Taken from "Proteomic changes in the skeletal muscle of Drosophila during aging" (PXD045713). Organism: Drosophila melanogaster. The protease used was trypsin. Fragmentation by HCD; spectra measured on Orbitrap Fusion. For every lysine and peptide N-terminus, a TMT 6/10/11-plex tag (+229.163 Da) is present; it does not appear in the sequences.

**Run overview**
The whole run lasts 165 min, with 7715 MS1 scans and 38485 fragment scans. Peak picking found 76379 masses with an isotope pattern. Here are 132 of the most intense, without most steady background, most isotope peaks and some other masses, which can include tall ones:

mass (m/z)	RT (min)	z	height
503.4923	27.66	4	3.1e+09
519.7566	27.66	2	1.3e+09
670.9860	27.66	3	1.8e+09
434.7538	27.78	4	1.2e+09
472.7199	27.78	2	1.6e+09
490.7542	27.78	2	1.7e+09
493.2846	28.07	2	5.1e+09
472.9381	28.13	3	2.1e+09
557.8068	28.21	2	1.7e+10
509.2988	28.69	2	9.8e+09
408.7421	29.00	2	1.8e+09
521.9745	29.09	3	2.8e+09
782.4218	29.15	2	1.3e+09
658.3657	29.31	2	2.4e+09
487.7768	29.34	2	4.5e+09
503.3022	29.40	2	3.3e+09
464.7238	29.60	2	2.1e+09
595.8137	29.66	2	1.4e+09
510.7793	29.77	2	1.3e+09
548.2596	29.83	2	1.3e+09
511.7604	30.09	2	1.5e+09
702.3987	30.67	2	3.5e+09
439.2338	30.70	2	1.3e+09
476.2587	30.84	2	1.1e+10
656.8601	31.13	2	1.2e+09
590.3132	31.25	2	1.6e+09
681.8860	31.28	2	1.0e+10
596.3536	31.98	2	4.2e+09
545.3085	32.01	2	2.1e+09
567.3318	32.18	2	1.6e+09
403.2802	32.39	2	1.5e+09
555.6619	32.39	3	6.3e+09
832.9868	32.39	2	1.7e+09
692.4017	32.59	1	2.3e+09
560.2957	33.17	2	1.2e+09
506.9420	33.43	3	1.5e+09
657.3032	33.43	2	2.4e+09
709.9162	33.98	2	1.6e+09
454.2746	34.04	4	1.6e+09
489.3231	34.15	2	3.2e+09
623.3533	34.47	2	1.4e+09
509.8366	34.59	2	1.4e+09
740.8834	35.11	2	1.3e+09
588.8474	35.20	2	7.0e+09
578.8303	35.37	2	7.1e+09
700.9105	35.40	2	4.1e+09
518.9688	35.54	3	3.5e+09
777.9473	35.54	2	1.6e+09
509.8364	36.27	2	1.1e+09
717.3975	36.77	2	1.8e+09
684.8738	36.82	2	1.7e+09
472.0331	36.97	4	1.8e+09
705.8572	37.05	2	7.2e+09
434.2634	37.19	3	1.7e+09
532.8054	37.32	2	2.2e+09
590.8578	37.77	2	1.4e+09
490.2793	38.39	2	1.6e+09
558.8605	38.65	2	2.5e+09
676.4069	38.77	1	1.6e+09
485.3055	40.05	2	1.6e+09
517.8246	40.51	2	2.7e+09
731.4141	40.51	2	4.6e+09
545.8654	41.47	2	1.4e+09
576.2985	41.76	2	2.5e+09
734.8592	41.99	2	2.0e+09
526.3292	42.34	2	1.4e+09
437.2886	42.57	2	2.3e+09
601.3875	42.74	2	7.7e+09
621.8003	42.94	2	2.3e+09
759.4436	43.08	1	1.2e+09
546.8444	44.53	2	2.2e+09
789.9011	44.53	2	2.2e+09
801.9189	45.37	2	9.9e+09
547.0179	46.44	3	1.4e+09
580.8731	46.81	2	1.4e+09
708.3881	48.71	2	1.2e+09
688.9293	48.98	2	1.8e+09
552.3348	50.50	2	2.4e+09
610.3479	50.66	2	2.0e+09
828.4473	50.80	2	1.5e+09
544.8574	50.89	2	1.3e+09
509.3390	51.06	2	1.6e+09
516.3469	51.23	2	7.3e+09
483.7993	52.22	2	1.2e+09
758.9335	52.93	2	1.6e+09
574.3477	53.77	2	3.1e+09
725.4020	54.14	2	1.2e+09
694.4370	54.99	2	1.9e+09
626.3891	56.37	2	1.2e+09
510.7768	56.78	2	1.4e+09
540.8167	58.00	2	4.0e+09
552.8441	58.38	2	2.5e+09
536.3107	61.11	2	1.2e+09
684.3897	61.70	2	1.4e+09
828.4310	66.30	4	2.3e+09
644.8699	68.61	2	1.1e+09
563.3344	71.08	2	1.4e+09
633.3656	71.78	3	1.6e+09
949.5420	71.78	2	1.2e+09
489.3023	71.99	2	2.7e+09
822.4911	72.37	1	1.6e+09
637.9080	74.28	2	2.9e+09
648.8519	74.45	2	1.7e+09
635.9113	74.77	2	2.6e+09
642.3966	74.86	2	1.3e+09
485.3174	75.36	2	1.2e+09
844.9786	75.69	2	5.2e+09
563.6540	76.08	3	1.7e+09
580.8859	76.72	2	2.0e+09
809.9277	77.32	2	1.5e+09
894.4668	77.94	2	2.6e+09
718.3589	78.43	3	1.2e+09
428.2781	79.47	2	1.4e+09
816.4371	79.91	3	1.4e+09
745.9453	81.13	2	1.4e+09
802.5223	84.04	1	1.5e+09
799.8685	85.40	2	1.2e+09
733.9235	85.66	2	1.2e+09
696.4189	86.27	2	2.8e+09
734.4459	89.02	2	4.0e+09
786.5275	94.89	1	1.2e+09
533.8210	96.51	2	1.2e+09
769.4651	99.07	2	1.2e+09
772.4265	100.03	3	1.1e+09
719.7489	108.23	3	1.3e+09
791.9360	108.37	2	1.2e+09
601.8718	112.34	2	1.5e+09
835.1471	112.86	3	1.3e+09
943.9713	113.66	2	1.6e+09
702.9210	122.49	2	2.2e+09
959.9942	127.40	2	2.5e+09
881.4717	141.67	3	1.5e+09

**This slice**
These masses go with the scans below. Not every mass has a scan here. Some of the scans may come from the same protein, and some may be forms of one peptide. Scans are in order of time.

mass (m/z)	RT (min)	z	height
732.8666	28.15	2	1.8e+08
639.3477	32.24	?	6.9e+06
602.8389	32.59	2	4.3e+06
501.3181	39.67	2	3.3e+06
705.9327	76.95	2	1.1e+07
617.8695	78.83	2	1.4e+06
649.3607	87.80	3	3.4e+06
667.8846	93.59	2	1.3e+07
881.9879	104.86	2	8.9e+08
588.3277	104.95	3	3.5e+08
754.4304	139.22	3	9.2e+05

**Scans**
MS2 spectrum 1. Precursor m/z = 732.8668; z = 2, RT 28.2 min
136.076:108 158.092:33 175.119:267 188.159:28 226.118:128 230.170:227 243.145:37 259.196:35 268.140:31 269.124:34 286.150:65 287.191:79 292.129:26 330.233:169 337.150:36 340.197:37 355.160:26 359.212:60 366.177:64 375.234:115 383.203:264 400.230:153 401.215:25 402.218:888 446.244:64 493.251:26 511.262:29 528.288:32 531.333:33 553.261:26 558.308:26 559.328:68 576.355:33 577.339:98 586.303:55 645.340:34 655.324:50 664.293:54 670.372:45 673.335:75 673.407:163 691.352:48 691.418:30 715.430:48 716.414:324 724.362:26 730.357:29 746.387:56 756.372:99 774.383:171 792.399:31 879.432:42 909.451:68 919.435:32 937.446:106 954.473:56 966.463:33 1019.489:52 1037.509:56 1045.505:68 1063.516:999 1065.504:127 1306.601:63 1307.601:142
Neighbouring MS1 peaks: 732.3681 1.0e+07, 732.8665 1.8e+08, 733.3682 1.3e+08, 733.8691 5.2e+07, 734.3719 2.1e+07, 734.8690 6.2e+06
Rank 1: GDPSSTYQPQR
Assignment confidence: very high
Next best: none found
Fragment matches:
136.076 108 Y immonium
158.092 33 y1-NH3
175.119 267 y1
188.159 28 ?
226.118 128 QP internal
230.170 227 intact tag
243.145 37 ?
259.196 35 a1
268.140 31 ?
269.124 34 ?
286.150 65 y2-NH3
287.191 79 b1
292.129 26 YQ internal
330.233 169 ?
337.150 36 ?
340.197 37 ?
355.160 26 ?
359.212 60 ?
366.177 64 ?
375.234 115 ?
383.203 264 y3-NH3
400.230 153 y3
401.215 25 ?
402.218 888 b2
446.244 64 ?
493.251 26 ?
511.262 29 y4-NH3
528.288 32 y4
531.333 33 ?
553.261 26 ?
558.308 26 a4
559.328 68 ?
576.355 33 ?
577.339 98 ?
586.303 55 b4
645.340 34 a5
655.324 50 b5-H2O
664.293 54 PSSTYQ internal
670.372 45 ?
673.335 75 b5
673.407 163 ?
691.352 48 y5
691.418 30 ?
715.430 48 ?
716.414 324 ?
724.362 26 ?
730.357 29 ?
746.387 56 a6
756.372 99 b6-H2O
774.383 171 b6
792.399 31 y6
879.432 42 y7
909.451 68 a7
919.435 32 b7-H2O
937.446 106 b7
954.473 56 ?
966.463 33 y8
1019.489 52 ?
1037.509 56 a8
1045.505 68 y9-H2O
1063.516 999 y9
1065.504 127 b8
1306.601 63 ?
1307.601 142 ?

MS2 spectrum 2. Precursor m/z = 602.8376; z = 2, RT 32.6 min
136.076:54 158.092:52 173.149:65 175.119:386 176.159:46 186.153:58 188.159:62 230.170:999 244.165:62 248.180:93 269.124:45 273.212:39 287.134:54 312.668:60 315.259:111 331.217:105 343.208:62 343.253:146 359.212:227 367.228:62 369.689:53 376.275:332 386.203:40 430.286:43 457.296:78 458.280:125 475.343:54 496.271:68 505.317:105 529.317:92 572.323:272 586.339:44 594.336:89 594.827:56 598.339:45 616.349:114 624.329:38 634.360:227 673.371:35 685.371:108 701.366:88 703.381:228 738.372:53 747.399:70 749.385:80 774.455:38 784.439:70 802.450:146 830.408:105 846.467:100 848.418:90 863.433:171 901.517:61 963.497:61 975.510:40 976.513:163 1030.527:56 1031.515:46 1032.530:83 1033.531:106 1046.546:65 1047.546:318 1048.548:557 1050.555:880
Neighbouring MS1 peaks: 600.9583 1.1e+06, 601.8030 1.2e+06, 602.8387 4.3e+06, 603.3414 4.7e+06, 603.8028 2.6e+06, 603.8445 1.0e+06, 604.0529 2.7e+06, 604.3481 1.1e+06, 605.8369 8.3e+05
Rank 1: EVASSVVER
Assignment confidence: very high
Next best: none found
Fragment matches:
136.076 54 ?
158.092 52 y1-NH3
173.149 65 ?
175.119 386 y1
176.159 46 ?
186.153 58 ?
188.159 62 ?
230.170 999 intact tag
244.165 62 ?
248.180 93 ?
269.124 45 ?
273.212 39 ?
287.134 54 y2-NH3
312.668 60 ?
315.259 111 ?
331.217 105 a1
343.208 62 ?
343.253 146 ?
359.212 227 b1
367.228 62 ?
369.689 53 ?
376.275 332 ?
386.203 40 y3-NH3
430.286 43 a2
457.296 78 ?
458.280 125 b2
475.343 54 ?
496.271 68 ?
505.317 105 ?
529.317 92 b3
572.323 272 ?
586.339 44 ?
594.336 89 ?
594.827 56 ?
598.339 45 b4-H2O
616.349 114 b4
624.329 38 ?
634.360 227 ?
673.371 35 ?
685.371 108 b5-H2O
701.366 88 ?
703.381 228 b5
738.372 53 ?
747.399 70 y7
749.385 80 ?
774.455 38 a6
784.439 70 b6-H2O
802.450 146 b6
830.408 105 ?
846.467 100 y8
848.418 90 ?
863.433 171 ?
901.517 61 b7
963.497 61 ?
975.510 40 ?
976.513 163 ?
1030.527 56 ?
1031.515 46 ?
1032.530 83 ?
1033.531 106 ?
1046.546 65 ?
1047.546 318 ?
1048.548 557 ?
1050.555 880 ?

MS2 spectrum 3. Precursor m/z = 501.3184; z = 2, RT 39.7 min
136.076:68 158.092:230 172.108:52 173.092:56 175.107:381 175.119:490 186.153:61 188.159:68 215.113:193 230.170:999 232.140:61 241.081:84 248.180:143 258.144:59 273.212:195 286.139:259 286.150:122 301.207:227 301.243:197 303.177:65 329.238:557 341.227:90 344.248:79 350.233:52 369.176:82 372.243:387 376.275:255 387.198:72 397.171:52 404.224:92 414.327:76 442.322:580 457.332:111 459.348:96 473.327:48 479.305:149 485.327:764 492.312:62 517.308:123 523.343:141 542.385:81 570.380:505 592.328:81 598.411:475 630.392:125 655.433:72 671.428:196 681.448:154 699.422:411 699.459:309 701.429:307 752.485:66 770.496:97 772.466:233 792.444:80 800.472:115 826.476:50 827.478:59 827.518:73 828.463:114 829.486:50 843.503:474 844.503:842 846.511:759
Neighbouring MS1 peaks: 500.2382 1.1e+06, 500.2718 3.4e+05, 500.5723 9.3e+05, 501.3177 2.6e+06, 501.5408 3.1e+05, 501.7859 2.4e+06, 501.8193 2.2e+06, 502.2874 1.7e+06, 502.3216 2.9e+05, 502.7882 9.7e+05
Rank 1: AAIITAGR
Assignment confidence: very high
Next best: none found
Fragment matches:
136.076 68 ?
158.092 230 y1-NH3
172.108 52 ?
173.092 56 ?
175.107 381 ?
175.119 490 y1
186.153 61 ?
188.159 68 ?
215.113 193 y2-NH3
230.170 999 intact tag
232.140 61 y2
241.081 84 ?
248.180 143 ?
258.144 59 ?
273.212 195 a1
286.139 259 ?
286.150 122 y3-NH3
301.207 227 b1
301.243 197 ?
303.177 65 y3
329.238 557 ?
341.227 90 ?
344.248 79 a2
350.233 52 ?
369.176 82 ?
372.243 387 b2
376.275 255 ?
387.198 72 y4-NH3
397.171 52 ?
404.224 92 y4
414.327 76 ?
442.322 580 ?
457.332 111 a3
459.348 96 ?
473.327 48 ?
479.305 149 ?
485.327 764 b3
492.312 62 p-H2O^2+
517.308 123 y5
523.343 141 ?
542.385 81 ?
570.380 505 ?
592.328 81 ?
598.411 475 b4
630.392 125 y6
655.433 72 ?
671.428 196 ?
681.448 154 b5-H2O
699.422 411 ?
699.459 309 b5
701.429 307 y7
752.485 66 b6-H2O
770.496 97 b6
772.466 233 ?
792.444 80 ?
800.472 115 ?
826.476 50 ?
827.478 59 ?
827.518 73 b7
828.463 114 ?
829.486 50 ?
843.503 474 ?
844.503 842 ?
846.511 759 ?

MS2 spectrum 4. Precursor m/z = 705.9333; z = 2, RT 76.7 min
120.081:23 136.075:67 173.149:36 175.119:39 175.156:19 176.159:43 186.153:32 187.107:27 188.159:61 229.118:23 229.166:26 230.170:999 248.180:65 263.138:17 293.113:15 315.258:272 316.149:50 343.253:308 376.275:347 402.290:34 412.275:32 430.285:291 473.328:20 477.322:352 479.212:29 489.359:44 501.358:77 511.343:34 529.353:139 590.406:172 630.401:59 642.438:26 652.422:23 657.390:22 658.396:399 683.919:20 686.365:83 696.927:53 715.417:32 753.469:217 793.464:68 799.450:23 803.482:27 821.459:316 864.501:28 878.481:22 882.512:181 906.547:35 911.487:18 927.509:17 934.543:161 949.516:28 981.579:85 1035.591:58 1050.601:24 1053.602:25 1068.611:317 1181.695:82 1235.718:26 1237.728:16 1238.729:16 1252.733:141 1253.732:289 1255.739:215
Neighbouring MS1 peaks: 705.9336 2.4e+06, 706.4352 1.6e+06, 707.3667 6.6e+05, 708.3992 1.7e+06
Rank 1: ISVEYITK
Assignment confidence: very high
Next best: none found
Fragment matches:
120.081 23 ?
136.075 67 Y immonium
173.149 36 ?
175.119 39 ?
175.156 19 ?
176.159 43 ?
186.153 32 ?
187.107 27 SV internal
188.159 61 ?
229.118 23 VE internal
229.166 26 ?
230.170 999 intact tag
248.180 65 ?
263.138 17 ?
293.113 15 EY internal
315.258 272 a1
316.149 50 SVE internal
343.253 308 b1
376.275 347 y1
402.290 34 a2
412.275 32 b2-H2O
430.285 291 b2
473.328 20 ?
477.322 352 y2
479.212 29 SVEY internal
489.359 44 ?
501.358 77 a3
511.343 34 b3-H2O
529.353 139 b3
590.406 172 y3
630.401 59 a4
642.438 26 ?
652.422 23 ?
657.390 22 ?
658.396 399 b4
683.919 20 ?
686.365 83 ?
696.927 53 p-H2O^2+
715.417 32 ?
753.469 217 y4
793.464 68 a5
799.450 23 ?
803.482 27 ?
821.459 316 b5
864.501 28 y5-H2O
878.481 22 ?
882.512 181 y5
906.547 35 a6
911.487 18 ?
927.509 17 ?
934.543 161 b6
949.516 28 ?
981.579 85 y6
1035.591 58 b7
1050.601 24 y7-H2O
1053.602 25 ?
1068.611 317 y7
1181.695 82 ?
1235.718 26 ?
1237.728 16 ?
1238.729 16 ?
1252.733 141 ?
1253.732 289 ?
1255.739 215 ?

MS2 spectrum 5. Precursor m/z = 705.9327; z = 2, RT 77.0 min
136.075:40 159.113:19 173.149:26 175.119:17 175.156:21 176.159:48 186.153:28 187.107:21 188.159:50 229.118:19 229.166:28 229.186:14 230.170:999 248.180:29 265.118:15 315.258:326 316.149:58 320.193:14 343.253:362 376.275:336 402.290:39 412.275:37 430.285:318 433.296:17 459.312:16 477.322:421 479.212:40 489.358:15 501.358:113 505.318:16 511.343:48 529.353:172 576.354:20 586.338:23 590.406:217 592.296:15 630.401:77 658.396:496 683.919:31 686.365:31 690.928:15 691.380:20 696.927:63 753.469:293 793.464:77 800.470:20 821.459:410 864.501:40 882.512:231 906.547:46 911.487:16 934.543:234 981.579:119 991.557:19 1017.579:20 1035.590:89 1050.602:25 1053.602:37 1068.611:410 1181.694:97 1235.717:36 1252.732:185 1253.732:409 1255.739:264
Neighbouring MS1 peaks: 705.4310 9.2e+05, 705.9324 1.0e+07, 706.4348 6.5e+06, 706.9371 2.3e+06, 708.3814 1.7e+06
The same precursor as scan 4 and at about the same time. The peaks in common include that scan's b7, y1, y2, y3, y4, y5, y6 and y7.
Rank 1: ISVEYITK
Assignment confidence: very high
Next best: none found
Fragment matches:
136.075 40 Y immonium
159.113 19 SV-CO internal
173.149 26 ?
175.119 17 ?
175.156 21 ?
176.159 48 ?
186.153 28 ?
187.107 21 SV internal
188.159 50 ?
229.118 19 VE internal
229.166 28 ?
229.186 14 ?
230.170 999 intact tag
248.180 29 ?
265.118 15 ?
315.258 326 a1
316.149 58 SVE internal
320.193 14 ?
343.253 362 b1
376.275 336 y1
402.290 39 a2
412.275 37 b2-H2O
430.285 318 b2
433.296 17 ?
459.312 16 y2-H2O
477.322 421 y2
479.212 40 SVEY internal
489.358 15 ?
501.358 113 a3
505.318 16 ?
511.343 48 b3-H2O
529.353 172 b3
576.354 20 ?
586.338 23 ?
590.406 217 y3
592.296 15 ?
630.401 77 a4
658.396 496 b4
683.919 31 ?
686.365 31 ?
690.928 15 ?
691.380 20 ?
696.927 63 p-H2O^2+
753.469 293 y4
793.464 77 a5
800.470 20 ?
821.459 410 b5
864.501 40 y5-H2O
882.512 231 y5
906.547 46 a6
911.487 16 ?
934.543 234 b6
981.579 119 y6
991.557 19 ?
1017.579 20 b7-H2O
1035.590 89 b7
1050.602 25 y7-H2O
1053.602 37 ?
1068.611 410 y7
1181.694 97 ?
1235.717 36 ?
1252.732 185 ?
1253.732 409 ?
1255.739 264 ?

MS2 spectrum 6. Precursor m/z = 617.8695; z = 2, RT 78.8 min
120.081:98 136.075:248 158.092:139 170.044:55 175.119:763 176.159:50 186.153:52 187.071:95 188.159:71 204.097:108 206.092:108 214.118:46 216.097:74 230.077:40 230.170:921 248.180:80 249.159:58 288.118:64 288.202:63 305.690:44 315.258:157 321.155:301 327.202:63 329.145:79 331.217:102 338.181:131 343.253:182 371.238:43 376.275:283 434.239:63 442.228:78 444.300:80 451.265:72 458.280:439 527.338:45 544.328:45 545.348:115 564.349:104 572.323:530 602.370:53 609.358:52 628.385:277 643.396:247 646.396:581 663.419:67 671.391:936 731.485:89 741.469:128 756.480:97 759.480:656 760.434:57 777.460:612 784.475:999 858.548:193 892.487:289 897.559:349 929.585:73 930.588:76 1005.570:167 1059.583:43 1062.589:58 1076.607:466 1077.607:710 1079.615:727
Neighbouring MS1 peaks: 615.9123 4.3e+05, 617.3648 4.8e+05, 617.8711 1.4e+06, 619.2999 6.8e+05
Rank 1: LDNVLIYR
Assignment confidence: very high
Next best: none found
Fragment matches:
120.081 98 ?
136.075 248 Y immonium
158.092 139 y1-NH3
170.044 55 ?
175.119 763 y1
176.159 50 ?
186.153 52 ?
187.071 95 ?
188.159 71 ?
204.097 108 ?
206.092 108 ?
214.118 46 NV internal
216.097 74 ?
230.077 40 DN internal
230.170 921 intact tag
248.180 80 ?
249.159 58 ?
288.118 64 ?
288.202 63 ?
305.690 44 ?
315.258 157 a1
321.155 301 y2-NH3
327.202 63 NVL internal
329.145 79 DNV internal
331.217 102 ?
338.181 131 y2
343.253 182 b1
371.238 43 ?
376.275 283 ?
434.239 63 y3-NH3
442.228 78 DNVL internal
444.300 80 ?
451.265 72 y3
458.280 439 b2
527.338 45 ?
544.328 45 a3
545.348 115 ?
564.349 104 y4
572.323 530 b3
602.370 53 ?
609.358 52 p-NH3^2+
628.385 277 ?
643.396 247 a4
646.396 581 y5-NH3
663.419 67 y5
671.391 936 b4
731.485 89 ?
741.469 128 ?
756.480 97 a5
759.480 656 ?
760.434 57 y6-NH3
777.460 612 y6
784.475 999 b5
858.548 193 ?
892.487 289 y7
897.559 349 b6
929.585 73 ?
930.588 76 ?
1005.570 167 ?
1059.583 43 ?
1062.589 58 ?
1076.607 466 ?
1077.607 710 ?
1079.615 727 ?

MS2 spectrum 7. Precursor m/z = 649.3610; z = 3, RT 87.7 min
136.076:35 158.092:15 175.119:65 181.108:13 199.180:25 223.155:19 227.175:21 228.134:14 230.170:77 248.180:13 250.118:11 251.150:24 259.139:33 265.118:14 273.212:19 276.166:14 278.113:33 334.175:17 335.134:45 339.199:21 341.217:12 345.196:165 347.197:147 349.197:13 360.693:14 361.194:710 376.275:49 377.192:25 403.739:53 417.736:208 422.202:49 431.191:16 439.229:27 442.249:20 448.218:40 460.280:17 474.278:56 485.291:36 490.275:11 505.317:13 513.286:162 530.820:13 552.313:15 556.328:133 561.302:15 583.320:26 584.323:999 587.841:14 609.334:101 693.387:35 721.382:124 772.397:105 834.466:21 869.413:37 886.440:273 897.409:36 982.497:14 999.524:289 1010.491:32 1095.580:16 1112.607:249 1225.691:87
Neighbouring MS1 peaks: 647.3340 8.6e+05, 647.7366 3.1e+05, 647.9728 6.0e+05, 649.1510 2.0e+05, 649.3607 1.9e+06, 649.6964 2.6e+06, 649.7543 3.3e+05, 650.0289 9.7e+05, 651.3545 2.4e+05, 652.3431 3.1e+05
Rank 1: DPAAHLLINYGIYTR
Assignment confidence: very high
Next best: none found
Fragment matches:
136.076 35 Y immonium
158.092 15 y1-NH3
175.119 65 y1
181.108 13 ?
199.180 25 LL-CO internal
223.155 19 HL-CO internal
227.175 21 LL internal
228.134 14 IN internal
230.170 77 intact tag
248.180 13 ?
250.118 11 NY-CO internal
251.150 24 HL internal
259.139 33 y2-NH3
265.118 14 YT internal
273.212 19 ?
276.166 14 y2
278.113 33 NY internal
334.175 17 YGI internal
335.134 45 NYG internal
339.199 21 ?
341.217 12 LIN internal
345.196 165 b1
347.197 147 ?
349.197 13 ?
360.693 14 ?
361.194 710 b5^2+
376.275 49 ?
377.192 25 PAAH internal
403.739 53 ?
417.736 208 b6^2+
422.202 49 y3-NH3
431.191 16 ?
439.229 27 y3
442.249 20 b2
448.218 40 INYG internal
460.280 17 ?
474.278 56 b7^2+
485.291 36 a3
490.275 11 PAAHL internal
505.317 13 ?
513.286 162 b3
530.820 13 b8^2+
552.313 15 y4
556.328 133 a4
561.302 15 ?
583.320 26 ?
584.323 999 b4
587.841 14 b9^2+
609.334 101 y5
693.387 35 a5
721.382 124 b5
772.397 105 y6
834.466 21 b6
869.413 37 y7-NH3
886.440 273 y7
897.409 36 ?
982.497 14 y8-NH3
999.524 289 y8
1010.491 32 ?
1095.580 16 y9-NH3
1112.607 249 y9
1225.691 87 y10

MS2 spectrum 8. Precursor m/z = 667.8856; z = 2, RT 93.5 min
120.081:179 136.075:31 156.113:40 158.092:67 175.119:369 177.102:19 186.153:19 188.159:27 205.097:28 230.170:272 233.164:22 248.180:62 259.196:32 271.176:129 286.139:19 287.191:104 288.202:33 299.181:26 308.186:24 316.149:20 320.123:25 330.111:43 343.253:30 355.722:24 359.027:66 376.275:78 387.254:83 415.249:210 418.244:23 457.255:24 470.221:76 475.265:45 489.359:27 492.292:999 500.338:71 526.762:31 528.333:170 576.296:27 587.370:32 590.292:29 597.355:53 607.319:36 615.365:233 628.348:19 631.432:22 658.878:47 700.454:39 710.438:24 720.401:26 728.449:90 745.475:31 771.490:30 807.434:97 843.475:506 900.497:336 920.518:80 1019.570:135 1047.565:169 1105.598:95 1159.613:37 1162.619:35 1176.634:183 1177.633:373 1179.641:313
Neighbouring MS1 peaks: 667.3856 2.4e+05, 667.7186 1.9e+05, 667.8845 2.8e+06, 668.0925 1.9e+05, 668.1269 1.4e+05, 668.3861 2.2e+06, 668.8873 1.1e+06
Rank 1: GQLSLDGFLR
Assignment confidence: very high
Next best: none found
Fragment matches:
120.081 179 F immonium
136.075 31 ?
156.113 40 ?
158.092 67 y1-NH3
175.119 369 y1
177.102 19 GF-CO internal
186.153 19 ?
188.159 27 ?
205.097 28 GF internal
230.170 272 intact tag
233.164 22 ?
248.180 62 ?
259.196 32 a1
271.176 129 y2-NH3
286.139 19 LDG internal
287.191 104 b1
288.202 33 y2
299.181 26 ?
308.186 24 ?
316.149 20 SLD internal
320.123 25 DGF internal
330.111 43 ?
343.253 30 ?
355.722 24 ?
359.027 66 ?
376.275 78 ?
387.254 83 a2
415.249 210 b2
418.244 23 y3-NH3
457.255 24 ?
470.221 76 ?
475.265 45 y4-NH3
489.359 27 ?
492.292 999 y4
500.338 71 a3
526.762 31 ?
528.333 170 b3
576.296 27 ?
587.370 32 a4
590.292 29 y5-NH3
597.355 53 b4-H2O
607.319 36 y5
615.365 233 b4
628.348 19 ?
631.432 22 ?
658.878 47 p-H2O^2+
700.454 39 a5
710.438 24 b5-H2O
720.401 26 y6
728.449 90 b5
745.475 31 ?
771.490 30 ?
807.434 97 y7
843.475 506 b6
900.497 336 b7
920.518 80 y8
1019.570 135 a8
1047.565 169 b8
1105.598 95 ?
1159.613 37 ?
1162.619 35 ?
1176.634 183 ?
1177.633 373 ?
1179.641 313 ?

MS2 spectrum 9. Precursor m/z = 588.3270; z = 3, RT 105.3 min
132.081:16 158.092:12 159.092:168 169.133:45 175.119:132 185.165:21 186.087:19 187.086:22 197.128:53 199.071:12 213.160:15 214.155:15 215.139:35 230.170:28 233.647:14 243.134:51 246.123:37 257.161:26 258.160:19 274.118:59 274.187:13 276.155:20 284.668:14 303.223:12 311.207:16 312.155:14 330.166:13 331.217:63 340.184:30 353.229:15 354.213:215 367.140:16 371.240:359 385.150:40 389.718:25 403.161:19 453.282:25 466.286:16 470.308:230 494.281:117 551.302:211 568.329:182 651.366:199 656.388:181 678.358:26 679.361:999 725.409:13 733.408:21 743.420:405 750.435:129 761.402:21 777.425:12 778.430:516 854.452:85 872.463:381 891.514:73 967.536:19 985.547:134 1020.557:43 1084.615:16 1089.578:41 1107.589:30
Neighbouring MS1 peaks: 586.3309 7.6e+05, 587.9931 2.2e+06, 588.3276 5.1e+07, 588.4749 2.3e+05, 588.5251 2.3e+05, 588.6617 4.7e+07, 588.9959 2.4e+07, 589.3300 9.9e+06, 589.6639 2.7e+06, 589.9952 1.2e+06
Rank 1: TYGQVLESWVPVR
Assignment confidence: very high
Next best: none found
Fragment matches:
132.081 16 ?
158.092 12 y1-NH3
159.092 168 W immonium
169.133 45 VP-CO internal
175.119 132 y1
185.165 21 VL-CO internal
186.087 19 GQ internal
187.086 22 ?
197.128 53 VP internal
199.071 12 ?
213.160 15 VL internal
214.155 15 ?
215.139 35 LE-CO internal
230.170 28 intact tag
233.647 14 ?
243.134 51 LE internal
246.123 37 SW-CO internal
257.161 26 y2-NH3
258.160 19 ?
274.118 59 SW internal
274.187 13 y2
276.155 20 ?
284.668 14 ?
303.223 12 a1
311.207 16 ?
312.155 14 LES-H2O internal
330.166 13 LES internal
331.217 63 b1
340.184 30 ?
353.229 15 y3-H2O
354.213 215 y3-NH3
367.140 16 ?
371.240 359 y3
385.150 40 ESW-H2O internal
389.718 25 ?
403.161 19 ESW internal
453.282 25 y4-NH3
466.286 16 a2
470.308 230 y4
494.281 117 b2
551.302 211 b3
568.329 182 ?
651.366 199 a4
656.388 181 y5
678.358 26 ?
679.361 999 b4
725.409 13 y6-H2O
733.408 21 ?
743.420 405 y6
750.435 129 a5
761.402 21 b5-NH3
777.425 12 ?
778.430 516 b5
854.452 85 y7-H2O
872.463 381 y7
891.514 73 b6
967.536 19 y8-H2O
985.547 134 y8
1020.557 43 b7
1084.615 16 y9
1089.578 41 b8-H2O
1107.589 30 b8

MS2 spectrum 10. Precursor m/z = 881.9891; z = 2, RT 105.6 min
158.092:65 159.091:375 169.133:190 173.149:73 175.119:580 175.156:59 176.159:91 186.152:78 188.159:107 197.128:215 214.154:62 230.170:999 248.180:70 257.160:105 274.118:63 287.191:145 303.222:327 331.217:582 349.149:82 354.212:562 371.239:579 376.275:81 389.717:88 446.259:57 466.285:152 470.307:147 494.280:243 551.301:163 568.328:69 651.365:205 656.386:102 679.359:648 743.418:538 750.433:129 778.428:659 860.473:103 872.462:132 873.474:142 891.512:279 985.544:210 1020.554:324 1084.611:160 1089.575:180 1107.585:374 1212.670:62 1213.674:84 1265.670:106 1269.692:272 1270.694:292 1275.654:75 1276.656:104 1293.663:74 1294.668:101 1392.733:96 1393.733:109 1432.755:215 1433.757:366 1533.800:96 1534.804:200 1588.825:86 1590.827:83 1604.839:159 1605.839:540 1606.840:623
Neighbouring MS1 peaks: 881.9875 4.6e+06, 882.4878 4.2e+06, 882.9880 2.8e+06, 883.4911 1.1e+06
Same neutral mass as scan 9, in a different charge state and at about the same time. The peaks in common include scan 9's y1, y3, y4, y5, y6, y7, y8 and y9.
Rank 1: TYGQVLESWVPVR
Assignment confidence: very high
Next best: none found
Fragment matches:
158.092 65 y1-NH3
159.091 375 W immonium
169.133 190 VP-CO internal
173.149 73 ?
175.119 580 y1
175.156 59 ?
176.159 91 ?
186.152 78 ?
188.159 107 ?
197.128 215 VP internal
214.154 62 ?
230.170 999 intact tag
248.180 70 ?
257.160 105 y2-NH3
274.118 63 SW internal
287.191 145 ?
303.222 327 a1
331.217 582 b1
349.149 82 YGQ internal
354.212 562 y3-NH3
371.239 579 y3
376.275 81 ?
389.717 88 ?
446.259 57 ?
466.285 152 a2
470.307 147 y4
494.280 243 b2
551.301 163 b3
568.328 69 ?
651.365 205 a4
656.386 102 y5
679.359 648 b4
743.418 538 y6
750.433 129 a5
778.428 659 b5
860.473 103 ?
872.462 132 y7
873.474 142 p-NH3^2+
891.512 279 b6
985.544 210 y8
1020.554 324 b7
1084.611 160 y9
1089.575 180 b8-H2O
1107.585 374 b8
1212.670 62 y10
1213.674 84 y10 13C
1265.670 106 a9
1269.692 272 y11
1270.694 292 y11 13C
1275.654 75 b9-H2O
1276.656 104 b9-H2O 13C
1293.663 74 b9
1294.668 101 b9 13C
1392.733 96 b10
1393.733 109 b10 13C
1432.755 215 y12
1433.757 366 y12 13C
1533.800 96 ?
1534.804 200 ?
1588.825 86 ?
1590.827 83 ?
1604.839 159 ?
1605.839 540 ?
1606.840 623 ?

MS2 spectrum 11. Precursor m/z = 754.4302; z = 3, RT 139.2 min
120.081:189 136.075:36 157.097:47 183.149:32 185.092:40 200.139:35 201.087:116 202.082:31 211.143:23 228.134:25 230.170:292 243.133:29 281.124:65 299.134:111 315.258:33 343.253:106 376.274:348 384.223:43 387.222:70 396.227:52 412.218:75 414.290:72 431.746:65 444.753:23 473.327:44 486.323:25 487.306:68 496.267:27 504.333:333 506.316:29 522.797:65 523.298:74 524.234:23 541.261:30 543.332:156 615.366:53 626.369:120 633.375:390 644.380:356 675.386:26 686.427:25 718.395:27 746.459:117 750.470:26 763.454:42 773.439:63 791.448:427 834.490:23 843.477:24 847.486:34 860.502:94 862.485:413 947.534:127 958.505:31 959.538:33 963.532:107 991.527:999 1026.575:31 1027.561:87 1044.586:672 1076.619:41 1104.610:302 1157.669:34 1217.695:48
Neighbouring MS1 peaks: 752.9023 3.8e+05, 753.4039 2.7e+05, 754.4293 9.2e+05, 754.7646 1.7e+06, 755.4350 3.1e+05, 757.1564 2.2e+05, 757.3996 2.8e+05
Rank 1: LAETFAELLPSNLEQK
Assignment confidence: very high
Next best: none found
Fragment matches:
120.081 189 F immonium
136.075 36 ?
157.097 47 PS-CO internal
183.149 32 LP-CO internal
185.092 40 PS internal
200.139 35 NL-CO internal
201.087 116 AE internal
202.082 31 SN internal
211.143 23 LP internal
228.134 25 NL internal
230.170 292 intact tag
243.133 29 EL internal
281.124 65 PSN-H2O internal
299.134 111 PSN internal
315.258 33 a1
343.253 106 b1
376.274 348 y1
384.223 43 ?
387.222 70 ?
396.227 52 ?
412.218 75 LPSN internal
414.290 72 b2
431.746 65 ?
444.753 23 ?
473.327 44 ?
486.323 25 y2-H2O
487.306 68 y2-NH3
496.267 27 ?
504.333 333 y2
506.316 29 ?
522.797 65 y7^2+
523.298 74 y7^2+ 13C
524.234 23 ?
541.261 30 PSNLE internal
543.332 156 b3
615.366 53 y3-H2O
626.369 120 b4-H2O
633.375 390 y3
644.380 356 b4
675.386 26 ?
686.427 25 ?
718.395 27 ?
746.459 117 y4
750.470 26 ?
763.454 42 a5
773.439 63 b5-H2O
791.448 427 b5
834.490 23 a6
843.477 24 y5-NH3
847.486 34 ?
860.502 94 y5
862.485 413 b6
947.534 127 y6
958.505 31 ?
959.538 33 ?
963.532 107 a7
991.527 999 b7
1026.575 31 y7-H2O
1027.561 87 y7-NH3
1044.586 672 y7
1076.619 41 a8
1104.610 302 b8
1157.669 34 y8
1217.695 48 b9

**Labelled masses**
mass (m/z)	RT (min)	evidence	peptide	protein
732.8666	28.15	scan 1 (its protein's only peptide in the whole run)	GDPSSTYQPQR	Snap29 (rests on one peptide)
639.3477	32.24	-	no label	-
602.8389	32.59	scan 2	EVASSVVER	Plc21C
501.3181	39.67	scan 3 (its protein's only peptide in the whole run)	AAIITAGR	Icmt (rests on one peptide)
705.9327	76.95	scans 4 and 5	ISVEYITK	MIP26177p1 (M9Z4Q3)
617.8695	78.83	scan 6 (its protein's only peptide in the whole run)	LDNVLIYR	Uncharacterized protein, isoform B (A1ZAH6) (rests on one peptide)
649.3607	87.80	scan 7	DPAAHLLINYGIYTR	MIP26177p1 (M9Z4Q3)
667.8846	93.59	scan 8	GQLSLDGFLR	Plc21C
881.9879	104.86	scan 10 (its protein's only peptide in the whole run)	TYGQVLESWVPVR	ND-B14.5B (rests on one peptide)
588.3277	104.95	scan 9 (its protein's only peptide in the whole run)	TYGQVLESWVPVR	ND-B14.5B (rests on one peptide)
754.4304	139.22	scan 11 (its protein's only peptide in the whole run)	LAETFAELLPSNLEQK	Nucleolar pre-ribosomal-associated protein 1 (Q9VD07) (rests on one peptide)

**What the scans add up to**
- Scans 2 and 8: 2 peptides of 1-phosphatidylinositol 4,5-bisphosphate phosphodiesterase classes I and II (Plc21C, P25455). These scans cover residues 290-299 and 1197-1205 of its 1318 residues.
- Scans 4, 5 and 7: 2 peptides of MIP26177p1 (CG11891-RD, M9Z4Q3). These scans cover residues 55-62 and 82-96 of its 417 residues.